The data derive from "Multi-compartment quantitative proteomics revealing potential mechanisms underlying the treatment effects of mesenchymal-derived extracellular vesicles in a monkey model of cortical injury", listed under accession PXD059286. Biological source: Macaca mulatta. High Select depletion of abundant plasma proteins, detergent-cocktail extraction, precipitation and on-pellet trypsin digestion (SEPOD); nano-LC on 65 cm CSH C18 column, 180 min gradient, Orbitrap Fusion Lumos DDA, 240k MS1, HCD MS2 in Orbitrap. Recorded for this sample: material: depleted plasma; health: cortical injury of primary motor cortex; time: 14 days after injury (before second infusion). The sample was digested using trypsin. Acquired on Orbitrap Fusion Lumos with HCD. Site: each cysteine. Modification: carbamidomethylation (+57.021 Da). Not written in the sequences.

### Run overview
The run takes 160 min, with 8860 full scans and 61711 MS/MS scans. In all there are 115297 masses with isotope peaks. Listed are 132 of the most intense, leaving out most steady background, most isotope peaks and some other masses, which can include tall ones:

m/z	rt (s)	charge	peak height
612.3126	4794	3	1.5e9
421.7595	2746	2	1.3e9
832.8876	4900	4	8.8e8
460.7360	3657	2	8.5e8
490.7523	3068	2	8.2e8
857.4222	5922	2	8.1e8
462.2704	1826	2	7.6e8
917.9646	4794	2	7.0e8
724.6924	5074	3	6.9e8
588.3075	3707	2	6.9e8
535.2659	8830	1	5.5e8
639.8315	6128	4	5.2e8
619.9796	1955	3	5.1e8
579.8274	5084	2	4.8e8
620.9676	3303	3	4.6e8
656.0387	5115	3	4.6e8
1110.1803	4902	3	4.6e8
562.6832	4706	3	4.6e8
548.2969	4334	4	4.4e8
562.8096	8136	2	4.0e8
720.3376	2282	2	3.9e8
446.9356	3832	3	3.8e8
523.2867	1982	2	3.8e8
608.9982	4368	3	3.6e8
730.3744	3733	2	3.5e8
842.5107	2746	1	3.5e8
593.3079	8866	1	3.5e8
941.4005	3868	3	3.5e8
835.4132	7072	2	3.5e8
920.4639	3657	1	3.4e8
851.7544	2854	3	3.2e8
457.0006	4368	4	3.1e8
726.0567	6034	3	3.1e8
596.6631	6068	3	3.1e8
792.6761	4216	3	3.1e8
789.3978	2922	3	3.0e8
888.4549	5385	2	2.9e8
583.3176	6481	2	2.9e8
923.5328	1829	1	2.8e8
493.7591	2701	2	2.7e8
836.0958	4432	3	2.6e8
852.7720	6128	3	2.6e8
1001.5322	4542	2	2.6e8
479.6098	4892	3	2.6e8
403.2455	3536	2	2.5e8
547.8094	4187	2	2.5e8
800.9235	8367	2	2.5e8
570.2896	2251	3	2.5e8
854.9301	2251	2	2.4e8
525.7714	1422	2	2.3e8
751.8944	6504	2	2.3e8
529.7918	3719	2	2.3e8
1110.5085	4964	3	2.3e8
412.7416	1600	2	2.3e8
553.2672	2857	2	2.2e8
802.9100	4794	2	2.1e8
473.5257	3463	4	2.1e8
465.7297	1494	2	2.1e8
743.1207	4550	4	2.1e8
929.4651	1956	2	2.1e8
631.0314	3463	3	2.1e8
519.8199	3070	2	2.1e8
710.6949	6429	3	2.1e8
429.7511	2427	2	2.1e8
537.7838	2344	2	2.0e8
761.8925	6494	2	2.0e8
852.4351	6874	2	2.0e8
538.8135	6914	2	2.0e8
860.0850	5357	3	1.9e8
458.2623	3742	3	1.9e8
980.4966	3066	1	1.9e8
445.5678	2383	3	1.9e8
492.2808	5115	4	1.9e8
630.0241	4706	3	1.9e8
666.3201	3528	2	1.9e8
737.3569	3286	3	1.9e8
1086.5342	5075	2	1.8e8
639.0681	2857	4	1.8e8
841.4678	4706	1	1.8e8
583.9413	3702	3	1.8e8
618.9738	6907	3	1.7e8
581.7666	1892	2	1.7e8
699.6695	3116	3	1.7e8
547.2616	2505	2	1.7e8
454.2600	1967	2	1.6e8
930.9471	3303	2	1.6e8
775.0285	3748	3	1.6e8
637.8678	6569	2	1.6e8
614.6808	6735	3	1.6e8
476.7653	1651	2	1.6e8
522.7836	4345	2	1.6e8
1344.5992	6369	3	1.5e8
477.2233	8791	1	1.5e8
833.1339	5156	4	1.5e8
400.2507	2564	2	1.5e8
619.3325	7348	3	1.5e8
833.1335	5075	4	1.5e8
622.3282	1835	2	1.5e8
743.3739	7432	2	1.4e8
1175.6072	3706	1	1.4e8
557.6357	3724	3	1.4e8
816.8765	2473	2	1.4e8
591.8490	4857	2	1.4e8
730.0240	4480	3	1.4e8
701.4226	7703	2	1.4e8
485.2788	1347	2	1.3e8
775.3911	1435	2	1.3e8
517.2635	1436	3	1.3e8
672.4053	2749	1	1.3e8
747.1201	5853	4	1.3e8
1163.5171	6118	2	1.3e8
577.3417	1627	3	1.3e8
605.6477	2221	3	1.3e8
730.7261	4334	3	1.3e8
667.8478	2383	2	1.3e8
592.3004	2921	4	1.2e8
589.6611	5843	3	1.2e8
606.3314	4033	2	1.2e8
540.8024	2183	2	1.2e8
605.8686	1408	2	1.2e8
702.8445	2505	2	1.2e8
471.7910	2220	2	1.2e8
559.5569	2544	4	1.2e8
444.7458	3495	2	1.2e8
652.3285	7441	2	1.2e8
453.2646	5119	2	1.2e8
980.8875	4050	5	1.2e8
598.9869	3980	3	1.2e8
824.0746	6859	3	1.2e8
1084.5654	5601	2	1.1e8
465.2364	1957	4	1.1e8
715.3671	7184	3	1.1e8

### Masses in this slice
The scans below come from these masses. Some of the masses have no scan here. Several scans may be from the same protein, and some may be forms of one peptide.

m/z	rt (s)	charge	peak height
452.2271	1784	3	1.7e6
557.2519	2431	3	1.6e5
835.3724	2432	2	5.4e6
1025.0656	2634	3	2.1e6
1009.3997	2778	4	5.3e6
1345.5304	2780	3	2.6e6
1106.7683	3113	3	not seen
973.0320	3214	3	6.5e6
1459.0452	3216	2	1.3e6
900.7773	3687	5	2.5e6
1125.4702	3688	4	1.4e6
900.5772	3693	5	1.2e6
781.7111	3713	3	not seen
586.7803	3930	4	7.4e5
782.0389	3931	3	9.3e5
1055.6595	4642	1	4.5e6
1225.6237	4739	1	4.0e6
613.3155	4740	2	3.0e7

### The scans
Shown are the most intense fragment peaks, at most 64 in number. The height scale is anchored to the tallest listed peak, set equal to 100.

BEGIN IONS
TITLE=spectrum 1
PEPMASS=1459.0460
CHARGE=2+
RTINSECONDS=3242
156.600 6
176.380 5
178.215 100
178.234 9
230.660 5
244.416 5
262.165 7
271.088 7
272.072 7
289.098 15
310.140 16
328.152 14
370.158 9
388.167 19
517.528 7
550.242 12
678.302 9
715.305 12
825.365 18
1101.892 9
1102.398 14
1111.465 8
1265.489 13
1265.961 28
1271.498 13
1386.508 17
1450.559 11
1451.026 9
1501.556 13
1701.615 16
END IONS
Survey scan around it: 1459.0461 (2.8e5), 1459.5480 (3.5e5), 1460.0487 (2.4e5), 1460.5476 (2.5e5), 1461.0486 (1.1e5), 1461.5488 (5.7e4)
What each peak is:
550.24 y5
678.30 y6 +Q
825.37 y7 +F
1111.47 y10 +GND
1271.50 y11 +C
1386.51 y12 +D
1501.56 y13 +D
1701.62 y15 +AE
1101.89 y19 2+
289.10 b2 +QC
388.17 b3 +V
715.31 b6 +PTE
271.09 b2-H2O
272.07 b2-NH3
370.16 b3-H2O
310.14 internal PTE-H2O
328.15 internal PTE
1102.40 y19 2+ 13C
First choice: QCVPTEPCEDAEDDCGNDFQCGTGR - highly likely
Source protein: Complement component C9 (C9, F7GRY2)

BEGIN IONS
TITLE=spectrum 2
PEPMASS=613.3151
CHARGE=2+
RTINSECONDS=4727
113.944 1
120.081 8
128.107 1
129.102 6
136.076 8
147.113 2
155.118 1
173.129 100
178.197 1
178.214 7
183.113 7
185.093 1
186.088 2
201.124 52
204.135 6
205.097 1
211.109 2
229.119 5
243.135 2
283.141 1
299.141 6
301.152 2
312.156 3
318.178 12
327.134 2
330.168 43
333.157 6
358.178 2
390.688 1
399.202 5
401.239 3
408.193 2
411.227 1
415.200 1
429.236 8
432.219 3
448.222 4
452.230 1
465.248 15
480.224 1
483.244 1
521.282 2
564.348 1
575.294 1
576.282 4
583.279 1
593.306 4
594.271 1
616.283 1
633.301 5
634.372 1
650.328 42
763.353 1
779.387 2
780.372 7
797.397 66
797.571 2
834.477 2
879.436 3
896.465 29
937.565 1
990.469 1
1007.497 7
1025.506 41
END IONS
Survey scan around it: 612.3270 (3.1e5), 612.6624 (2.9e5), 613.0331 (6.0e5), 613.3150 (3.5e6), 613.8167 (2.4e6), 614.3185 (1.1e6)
What each peak is:
147.11 y1 +K
204.14 y2 +G
318.18 y3 +N
465.25 y4 +F
593.31 y5 +Q
650.33 y6 +G
797.40 y7 +F
399.20 y7 2+
896.47 y8 +V
1025.51 y9 +E
201.12 b2 +SI
330.17 b3 +E
429.24 b4 +V
129.10 y1-H2O
301.15 y3-NH3
448.22 y4-NH3
576.28 y5-NH3
633.30 y6-NH3
780.37 y7-NH3
390.69 y7-NH3 2+
879.44 y8-NH3
1007.50 y9-H2O
183.11 b2-H2O
312.16 b3-H2O
411.23 b4-H2O
173.13 a2
401.24 a4
186.09 internal GQ
205.10 internal FG
211.11 internal EV-H2O
229.12 internal EV
243.14 internal IE
333.16 internal FGQ
480.22 internal FGQF
120.08 immonium F
First choice: SIEVFGQFNGK - almost certain
Source protein: Complement component C9 (C9, F7GRY2)

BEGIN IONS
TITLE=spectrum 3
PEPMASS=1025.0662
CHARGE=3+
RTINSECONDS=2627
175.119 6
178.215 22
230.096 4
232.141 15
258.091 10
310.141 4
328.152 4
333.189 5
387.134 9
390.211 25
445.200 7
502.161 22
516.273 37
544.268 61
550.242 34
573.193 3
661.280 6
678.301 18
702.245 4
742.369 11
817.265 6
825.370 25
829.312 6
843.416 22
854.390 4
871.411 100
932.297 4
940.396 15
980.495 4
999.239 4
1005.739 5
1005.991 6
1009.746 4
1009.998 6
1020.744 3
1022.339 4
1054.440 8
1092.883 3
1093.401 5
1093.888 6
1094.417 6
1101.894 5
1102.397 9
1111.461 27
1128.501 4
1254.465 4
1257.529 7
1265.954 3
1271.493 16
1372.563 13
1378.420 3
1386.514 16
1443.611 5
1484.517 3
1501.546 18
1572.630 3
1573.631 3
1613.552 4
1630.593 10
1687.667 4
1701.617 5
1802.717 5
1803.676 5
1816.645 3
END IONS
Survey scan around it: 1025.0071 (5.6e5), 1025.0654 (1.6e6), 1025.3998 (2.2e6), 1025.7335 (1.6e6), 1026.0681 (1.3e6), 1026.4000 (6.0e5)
Against scan 1, this peptide measures about 156.10 Da heavier. Shared peaks include scan 1's y6, y7, y10, y11, y12, y13, y15 and y19 2+. Shifted by that mass: scan 1's b2 to 445.20 (b3 here), b3 to 544.27 (b4 here), b6 to 871.41 (b7 here).
What each peak is:
175.12 y1 +R
232.14 y2 +G
333.19 y3 +T
390.21 y4 +G
550.24 y5 +C
678.30 y6 +Q
825.37 y7 +F
940.40 y8 +D
1054.44 y9 +N
1111.46 y10 +G
1271.49 y11 +C
1386.51 y12 +D
1501.55 y13 +D
1630.59 y14 +E
1701.62 y15 +A
1816.65 y16 +D
1101.89 y19 2+ +PCE
445.20 b3 +RQC
544.27 b4 +V
742.37 b6 +PT
871.41 b7 +E
1128.50 b9 +PC
1257.53 b10 +E
1372.56 b11 +D
1443.61 b12 +A
1687.67 b14 +ED
661.28 y6-NH3
1254.47 y11-NH3
1484.52 y13-NH3
1613.55 y14-NH3
1092.88 y19-H2O 2+
854.39 b7-NH3
516.27 a4
843.42 a7
230.10 internal PC-CO
258.09 internal PC
310.14 internal PTE-H2O
328.15 internal PTE
387.13 internal EPC
502.16 internal PCED
702.25 internal PCEDAE
1102.40 y19 2+ 13C
First choice: RQCVPTEPCEDAEDDCGNDFQCGTGR - almost certain
Source protein: Complement component C9 (C9, F7GRY2)

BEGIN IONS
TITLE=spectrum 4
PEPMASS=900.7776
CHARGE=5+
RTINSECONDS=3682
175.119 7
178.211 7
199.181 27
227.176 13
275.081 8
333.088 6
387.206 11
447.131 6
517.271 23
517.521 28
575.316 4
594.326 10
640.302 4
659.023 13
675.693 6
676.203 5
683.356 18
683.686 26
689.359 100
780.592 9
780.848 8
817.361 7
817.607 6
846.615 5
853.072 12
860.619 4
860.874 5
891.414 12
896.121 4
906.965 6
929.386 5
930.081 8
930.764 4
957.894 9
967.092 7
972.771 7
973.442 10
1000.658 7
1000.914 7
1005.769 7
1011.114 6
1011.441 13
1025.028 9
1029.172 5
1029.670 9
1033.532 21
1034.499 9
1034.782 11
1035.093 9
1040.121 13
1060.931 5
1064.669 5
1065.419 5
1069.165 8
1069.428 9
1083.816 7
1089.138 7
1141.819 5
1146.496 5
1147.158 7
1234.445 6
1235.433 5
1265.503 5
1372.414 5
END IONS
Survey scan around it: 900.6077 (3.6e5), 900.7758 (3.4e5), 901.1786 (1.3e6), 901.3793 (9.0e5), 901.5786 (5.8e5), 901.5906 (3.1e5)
What each peak is:
175.12 y1 +R
575.32 y5
594.33 y10 2+
906.97 y15 2+
1033.53 y17 2+ +PR
689.36 y17 3+
853.07 y21 3+
891.41 y22 3+ +D
972.77 y24 3+ +ED
1011.11 y25 3+ +D
1040.12 y26 3+ +S
1089.14 y27 3+ +F
1146.50 y29 3+ +GD
227.18 b2 +LL
387.21 b3 +C
1234.45 b11
1025.03 y17-NH3 2+
199.18 a2
275.08 internal CN
333.09 internal DCG
447.13 internal CNGD
1011.44 y25 3+ 13C
First choice: LLCNGDNDCGDFSDEDDCESDPRPPCRDRVVEESELAR selected as M+1 - more likely than not; LLCN[Deamidated]GDNDCGDFSDEDDCESDPRPPCRDRVVEESELAR - less likely
A deamidated peptide is hard to tell from a heavier isotope of the unmodified one.
Source protein: Complement component C9 (C9, F7GRY2)

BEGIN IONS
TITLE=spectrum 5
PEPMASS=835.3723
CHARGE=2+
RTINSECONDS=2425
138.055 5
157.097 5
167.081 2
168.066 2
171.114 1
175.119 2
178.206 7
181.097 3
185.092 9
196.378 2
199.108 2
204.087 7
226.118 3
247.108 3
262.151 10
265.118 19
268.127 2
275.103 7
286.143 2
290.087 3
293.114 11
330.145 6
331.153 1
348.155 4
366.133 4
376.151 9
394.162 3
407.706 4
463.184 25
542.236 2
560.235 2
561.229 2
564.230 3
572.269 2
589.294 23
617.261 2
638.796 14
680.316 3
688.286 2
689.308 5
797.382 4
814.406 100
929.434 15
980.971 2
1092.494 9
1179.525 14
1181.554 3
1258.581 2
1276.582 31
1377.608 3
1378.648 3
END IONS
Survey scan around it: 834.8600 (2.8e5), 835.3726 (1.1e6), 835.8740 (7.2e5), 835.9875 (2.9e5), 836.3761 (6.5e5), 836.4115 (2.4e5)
What each peak is:
175.12 y1 +R
262.15 y2 +S
589.29 y5 +PTE
814.41 y7 +PQ
407.71 y7 2+
929.43 y8 +D
1092.49 y9 +Y
1179.53 y10 +S
1276.58 y11 +P
638.80 y11 2+
293.11 b2 +EY
394.16 b3 +T
572.27 y5-NH3
797.38 y7-NH3
1258.58 y11-H2O
680.32 y12-H2O 2+
275.10 b2-H2O
376.15 b3-H2O
560.24 b5-H2O
265.12 a2
157.10 internal PS-CO
167.08 internal PS-H2O
171.11 internal TP-CO
181.10 internal TP-H2O
185.09 internal PS
199.11 internal TP
226.12 internal PQ
330.15 internal PSY-H2O
348.16 internal PSY
463.18 internal PSYD
First choice: EYTPSYDPQPTESR - almost certain
Source protein: Complement component C9 (C9, F7GRY2)

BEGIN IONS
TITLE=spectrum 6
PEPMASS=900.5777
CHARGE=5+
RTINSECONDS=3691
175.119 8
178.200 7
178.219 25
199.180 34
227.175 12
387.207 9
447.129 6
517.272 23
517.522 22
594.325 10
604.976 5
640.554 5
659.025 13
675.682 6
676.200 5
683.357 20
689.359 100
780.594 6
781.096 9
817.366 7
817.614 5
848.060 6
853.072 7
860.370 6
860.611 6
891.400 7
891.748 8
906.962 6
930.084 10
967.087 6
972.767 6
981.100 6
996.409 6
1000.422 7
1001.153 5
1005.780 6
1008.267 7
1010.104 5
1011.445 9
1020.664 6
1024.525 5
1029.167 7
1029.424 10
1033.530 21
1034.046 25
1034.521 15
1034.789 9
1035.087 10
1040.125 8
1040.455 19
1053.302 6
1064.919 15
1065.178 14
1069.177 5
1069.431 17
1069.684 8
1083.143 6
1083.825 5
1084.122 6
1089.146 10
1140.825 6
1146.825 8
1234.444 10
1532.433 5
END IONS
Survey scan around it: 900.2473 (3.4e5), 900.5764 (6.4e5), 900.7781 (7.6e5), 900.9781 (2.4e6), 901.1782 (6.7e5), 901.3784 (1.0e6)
What each peak is:
175.12 y1 +R
594.33 y10 2+
906.96 y15 2+
604.98 y15 3+
1033.53 y17 2+ +PR
689.36 y17 3+
853.07 y21 3+
891.40 y22 3+ +D
972.77 y24 3+ +ED
1040.13 y26 3+ +SD
1089.15 y27 3+ +F
227.18 b2 +LL
387.21 b3 +C
1234.44 b11
1024.53 y17-H2O 2+
199.18 a2
447.13 internal CNGD
1040.46 y26 3+ 13C
First choice: LLCNGDNDCGDFSDEDDCESDPRPPCRDRVVEESELAR - highly likely
Source protein: Complement component C9 (C9, F7GRY2)

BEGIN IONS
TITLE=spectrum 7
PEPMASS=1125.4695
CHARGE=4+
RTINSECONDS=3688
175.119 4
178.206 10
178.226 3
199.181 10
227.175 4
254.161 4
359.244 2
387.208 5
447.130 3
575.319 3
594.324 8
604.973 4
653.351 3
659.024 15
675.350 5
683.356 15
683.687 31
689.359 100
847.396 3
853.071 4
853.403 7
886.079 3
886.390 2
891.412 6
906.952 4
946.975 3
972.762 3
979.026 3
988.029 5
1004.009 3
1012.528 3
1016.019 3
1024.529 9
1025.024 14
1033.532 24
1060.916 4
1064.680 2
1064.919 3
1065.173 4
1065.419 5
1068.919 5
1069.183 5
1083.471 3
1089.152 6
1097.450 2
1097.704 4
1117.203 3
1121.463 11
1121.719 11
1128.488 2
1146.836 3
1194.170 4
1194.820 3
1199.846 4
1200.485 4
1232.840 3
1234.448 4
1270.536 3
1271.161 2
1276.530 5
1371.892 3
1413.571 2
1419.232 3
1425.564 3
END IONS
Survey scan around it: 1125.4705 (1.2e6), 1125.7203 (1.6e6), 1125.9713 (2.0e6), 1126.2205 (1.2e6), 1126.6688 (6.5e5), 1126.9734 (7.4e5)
The same neutral mass as scan 6, in a different charge state and at about the same time. Shared peaks include scan 6's y15 2+, y15 3+, y17 2+, y17 3+, y21 3+, y22 3+, y24 3+ and y27 3+.
What each peak is:
175.12 y1 +R
359.24 y3 +LA
575.32 y5 +SE
594.32 y10 2+
906.95 y15 2+
604.97 y15 3+
1033.53 y17 2+ +PR
689.36 y17 3+
853.07 y21 3+
891.41 y22 3+ +D
972.76 y24 3+ +ED
1089.15 y27 3+ +FSD
1199.85 y30 3+ +CGD
227.18 b2 +LL
387.21 b3 +C
1234.45 b11
1024.53 y17-H2O 2+
1025.02 y17-NH3 2+
199.18 a2
254.16 internal PR
447.13 internal CNGD
853.40 y21 3+ 13C
First choice: LLCNGDNDCGDFSDEDDCESDPRPPCRDRVVEESELAR - highly likely
Source protein: Complement component C9 (C9, F7GRY2)

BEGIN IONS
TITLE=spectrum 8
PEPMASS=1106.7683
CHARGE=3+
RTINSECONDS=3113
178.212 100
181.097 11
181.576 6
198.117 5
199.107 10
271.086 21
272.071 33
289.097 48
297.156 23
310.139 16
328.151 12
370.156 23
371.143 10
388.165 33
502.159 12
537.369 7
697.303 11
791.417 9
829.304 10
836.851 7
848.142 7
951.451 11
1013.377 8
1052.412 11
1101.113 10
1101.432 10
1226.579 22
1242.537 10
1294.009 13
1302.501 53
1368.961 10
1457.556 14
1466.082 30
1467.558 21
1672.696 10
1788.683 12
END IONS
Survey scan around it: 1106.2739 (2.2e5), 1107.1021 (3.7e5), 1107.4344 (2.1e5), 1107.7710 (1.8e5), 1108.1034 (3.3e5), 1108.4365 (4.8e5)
Against scan 1, this peptide measures about 401.21 Da heavier. The peaks in common include that scan's b2 and b3. Moved by the same mass, divided by the ion's charge: scan 1's y5 to 951.45 (y8 here), y7 to 1226.58 (y10 here), y11 to 1672.70 (y14 here), y19 2+ to 1302.50 (y22 2+ here).
What each peak is:
791.42 y7
951.45 y8 +C
1226.58 y10 +FQ
1672.70 y14
836.85 y14 2+
1302.50 y22 2+
1466.08 y25 2+ +PTE
289.10 b2 +QC
388.17 b3 +V
1101.43 b9
1457.56 y25-NH3 2+
271.09 b2-H2O
272.07 b2-NH3
370.16 b3-H2O
371.14 b3-NH3
697.30 b6-H2O
181.10 internal PT-H2O
199.11 internal PT
310.14 internal PTE-H2O
328.15 internal PTE
502.16 internal PCED
First choice: QCVPTEPCEDAEDDCGNDFQCGTGRCIK - highly likely
Source protein: Complement component C9 (C9, F7GRY2)

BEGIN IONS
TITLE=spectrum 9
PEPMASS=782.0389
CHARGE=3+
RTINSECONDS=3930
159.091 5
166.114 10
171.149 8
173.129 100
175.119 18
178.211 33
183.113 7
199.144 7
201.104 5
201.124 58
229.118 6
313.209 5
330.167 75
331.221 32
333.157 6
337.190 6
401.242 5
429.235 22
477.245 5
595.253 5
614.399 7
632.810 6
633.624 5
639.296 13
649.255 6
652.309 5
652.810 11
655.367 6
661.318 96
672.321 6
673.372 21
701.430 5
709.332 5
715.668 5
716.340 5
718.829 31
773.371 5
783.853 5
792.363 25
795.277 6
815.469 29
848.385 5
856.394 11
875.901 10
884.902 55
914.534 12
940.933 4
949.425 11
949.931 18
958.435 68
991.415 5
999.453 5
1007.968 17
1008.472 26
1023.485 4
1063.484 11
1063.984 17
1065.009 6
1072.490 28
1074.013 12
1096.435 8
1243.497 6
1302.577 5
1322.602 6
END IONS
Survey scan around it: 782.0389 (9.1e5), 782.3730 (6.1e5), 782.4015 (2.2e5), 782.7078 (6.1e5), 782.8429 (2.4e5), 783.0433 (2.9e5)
Compared with scan 2, the neutral mass is about 1118.48 Da heavier. Recurring here: that scan's b2, b3 and b4. Shifted by that mass, divided by the ion's charge: that scan's y7 2+ to 958.44 (y17 2+ here).
What each peak is:
175.12 y1 +R
331.22 y2 +R
166.11 y2 2+
673.37 y6
337.19 y6 2+
632.81 y11 2+
661.32 y12 2+ +G
718.83 y13 2+ +N[Deamidated]
792.36 y14 2+ +F
856.39 y15 2+ +Q
884.90 y16 2+ +G
958.44 y17 2+ +F
1007.97 y18 2+ +V
672.32 y18 3+
1072.49 y19 2+ +E
201.12 b2 +SI
330.17 b3 +E
429.24 b4 +V
1023.49 b9
949.93 b18 2+
313.21 y2-H2O
655.37 y6-H2O
652.31 y12-H2O 2+
652.81 y12-NH3 2+
783.85 y14-NH3 2+
875.90 y16-H2O 2+
949.43 y17-H2O 2+
999.45 y18-NH3 2+
1063.98 y19-NH3 2+
183.11 b2-H2O
1063.48 b10-NH3
940.93 b18-H2O 2+
173.13 a2
401.24 a4
229.12 internal EV
333.16 internal FGQ
1008.47 y18 2+ 13C
First choice: SIEVFGQFN[Deamidated]GKSCTDAVGDRR - almost certain
Source protein: Complement component C9 (C9, F7GRY2)

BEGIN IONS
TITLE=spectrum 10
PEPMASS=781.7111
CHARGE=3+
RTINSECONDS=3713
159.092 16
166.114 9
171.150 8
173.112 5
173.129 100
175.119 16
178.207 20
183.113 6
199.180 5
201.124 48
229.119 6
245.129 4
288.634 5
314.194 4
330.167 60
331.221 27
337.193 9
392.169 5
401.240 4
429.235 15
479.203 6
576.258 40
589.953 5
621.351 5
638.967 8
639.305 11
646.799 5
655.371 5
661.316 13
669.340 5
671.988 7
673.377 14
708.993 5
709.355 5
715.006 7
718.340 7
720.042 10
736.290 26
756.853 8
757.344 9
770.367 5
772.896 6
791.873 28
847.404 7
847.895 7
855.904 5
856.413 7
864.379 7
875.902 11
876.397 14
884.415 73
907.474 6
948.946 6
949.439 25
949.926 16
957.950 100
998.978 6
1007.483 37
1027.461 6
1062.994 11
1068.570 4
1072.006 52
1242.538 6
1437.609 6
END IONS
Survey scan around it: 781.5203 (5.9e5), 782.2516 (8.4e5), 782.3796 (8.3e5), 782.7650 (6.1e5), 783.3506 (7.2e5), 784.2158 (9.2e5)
Compared with scan 9, the neutral mass is about 0.98 Da lighter. Shared peaks include scan 9's b3, b4, y1, y2, y2 2+, y6, y6 2+ and y12 2+. Shifted by that mass, divided by the ion's charge: that scan's b18 2+ to 949.44, y13 2+ to 718.34, y14 2+ to 791.87, y15 2+ to 855.90, y16 2+ to 884.42.
What each peak is:
175.12 y1 +R
331.22 y2 +R
166.11 y2 2+
673.38 y6
337.19 y6 2+
661.32 y12 2+
718.34 y13 2+ +N
791.87 y14 2+ +F
855.90 y15 2+ +Q
884.42 y16 2+ +G
957.95 y17 2+ +F
1007.48 y18 2+ +V
671.99 y18 3+
1072.01 y19 2+ +E
715.01 y19 3+
201.12 b2 +SI
330.17 b3 +E
429.24 b4 +V
949.44 b18 2+
314.19 y2-NH3
655.37 y6-H2O
875.90 y16-NH3 2+
948.95 y17-H2O 2+
998.98 y18-NH3 2+
1062.99 y19-H2O 2+
183.11 b2-H2O
173.13 a2
401.24 a4
229.12 internal EV
856.41 y15 2+ 13C
876.40 y16-NH3 2+ 13C
First choice: SIEVFGQFNGKSCTDAVGDRR - almost certain
Source protein: Complement component C9 (C9, F7GRY2)

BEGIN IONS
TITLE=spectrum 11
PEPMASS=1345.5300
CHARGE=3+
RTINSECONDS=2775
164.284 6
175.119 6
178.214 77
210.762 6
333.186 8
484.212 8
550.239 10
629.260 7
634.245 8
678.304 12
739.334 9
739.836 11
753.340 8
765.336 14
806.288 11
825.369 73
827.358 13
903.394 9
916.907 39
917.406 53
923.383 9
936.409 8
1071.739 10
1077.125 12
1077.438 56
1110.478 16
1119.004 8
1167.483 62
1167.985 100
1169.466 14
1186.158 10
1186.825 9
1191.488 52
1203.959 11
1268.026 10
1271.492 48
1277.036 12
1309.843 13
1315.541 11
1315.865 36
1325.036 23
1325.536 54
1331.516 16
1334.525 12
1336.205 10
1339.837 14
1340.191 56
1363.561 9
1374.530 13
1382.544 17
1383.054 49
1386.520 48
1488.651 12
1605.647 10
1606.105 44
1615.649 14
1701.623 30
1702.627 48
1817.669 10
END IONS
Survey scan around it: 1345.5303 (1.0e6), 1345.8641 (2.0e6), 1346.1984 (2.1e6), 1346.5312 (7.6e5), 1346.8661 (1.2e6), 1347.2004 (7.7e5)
Relative to scan 3, the neutral mass is about 961.39 Da heavier. Recurring here: that scan's y1, y3, y5, y6, y7, y11, y12 and y15.
What each peak is:
175.12 y1 +R
333.19 y3 +TG
550.24 y5 +CG
678.30 y6 +Q
825.37 y7 +F
1271.49 y11
1386.52 y12 +D
1701.62 y15 +AED
634.25 b6
753.34 b13 2+
916.91 b16 2+ +PTE
1167.48 b20 2+
1325.04 b23 2+ +AED
1382.54 b24 2+ +D
1488.65 b13-NH3
917.41 b16 2+ 13C
1167.99 b20 2+ 13C
1325.54 b23 2+ 13C
1383.05 b24 2+ 13C
1702.63 y15 13C
First choice: SCTDAVGDRRQCVPTEPCEDAEDDCGNDFQCGTGR - highly likely
Source protein: Complement component C9 (C9, F7GRY2)

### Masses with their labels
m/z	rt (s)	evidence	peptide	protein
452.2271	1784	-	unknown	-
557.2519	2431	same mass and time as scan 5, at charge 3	EYTPSYDPQPTESR	Complement component C9 (F7GRY2)
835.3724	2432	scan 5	EYTPSYDPQPTESR	Complement component C9 (F7GRY2)
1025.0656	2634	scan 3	RQCVPTEPCEDAEDDCGNDFQCGTGR	Complement component C9 (F7GRY2)
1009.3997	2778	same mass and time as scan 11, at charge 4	SCTDAVGDRRQCVPTEPCEDAEDDCGNDFQCGTGR	Complement component C9 (F7GRY2)
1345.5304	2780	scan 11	SCTDAVGDRRQCVPTEPCEDAEDDCGNDFQCGTGR	Complement component C9 (F7GRY2)
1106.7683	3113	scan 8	QCVPTEPCEDAEDDCGNDFQCGTGRCIK	Complement component C9 (F7GRY2)
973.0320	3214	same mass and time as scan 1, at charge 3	QCVPTEPCEDAEDDCGNDFQCGTGR	Complement component C9 (F7GRY2)
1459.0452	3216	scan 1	QCVPTEPCEDAEDDCGNDFQCGTGR	Complement component C9 (F7GRY2)
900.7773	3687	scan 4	LLCNGDNDCGDFSDEDDCESDPRPPCRDRVVEESELAR selected as M+1 (uncertain)	Complement component C9 (F7GRY2)
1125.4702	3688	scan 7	LLCNGDNDCGDFSDEDDCESDPRPPCRDRVVEESELAR	Complement component C9 (F7GRY2)
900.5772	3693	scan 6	LLCNGDNDCGDFSDEDDCESDPRPPCRDRVVEESELAR	Complement component C9 (F7GRY2)
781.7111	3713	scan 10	SIEVFGQFNGKSCTDAVGDRR	Complement component C9 (F7GRY2)
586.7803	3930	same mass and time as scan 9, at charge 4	SIEVFGQFN[Deamidated]GKSCTDAVGDRR	Complement component C9 (F7GRY2)
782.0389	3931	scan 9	SIEVFGQFN[Deamidated]GKSCTDAVGDRR	Complement component C9 (F7GRY2)
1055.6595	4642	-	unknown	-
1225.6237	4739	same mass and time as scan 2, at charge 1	SIEVFGQFNGK	Complement component C9 (F7GRY2)
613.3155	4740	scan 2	SIEVFGQFNGK	Complement component C9 (F7GRY2)

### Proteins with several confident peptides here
- Scans 1, 2, 3, 4, 5, 6, 7, 8, 9, 10 and 11: 8 peptides of Complement component C9 (C9, F7GRY2). These scans cover residues 22-35, 66-114 and 117-154 of its 561 residues.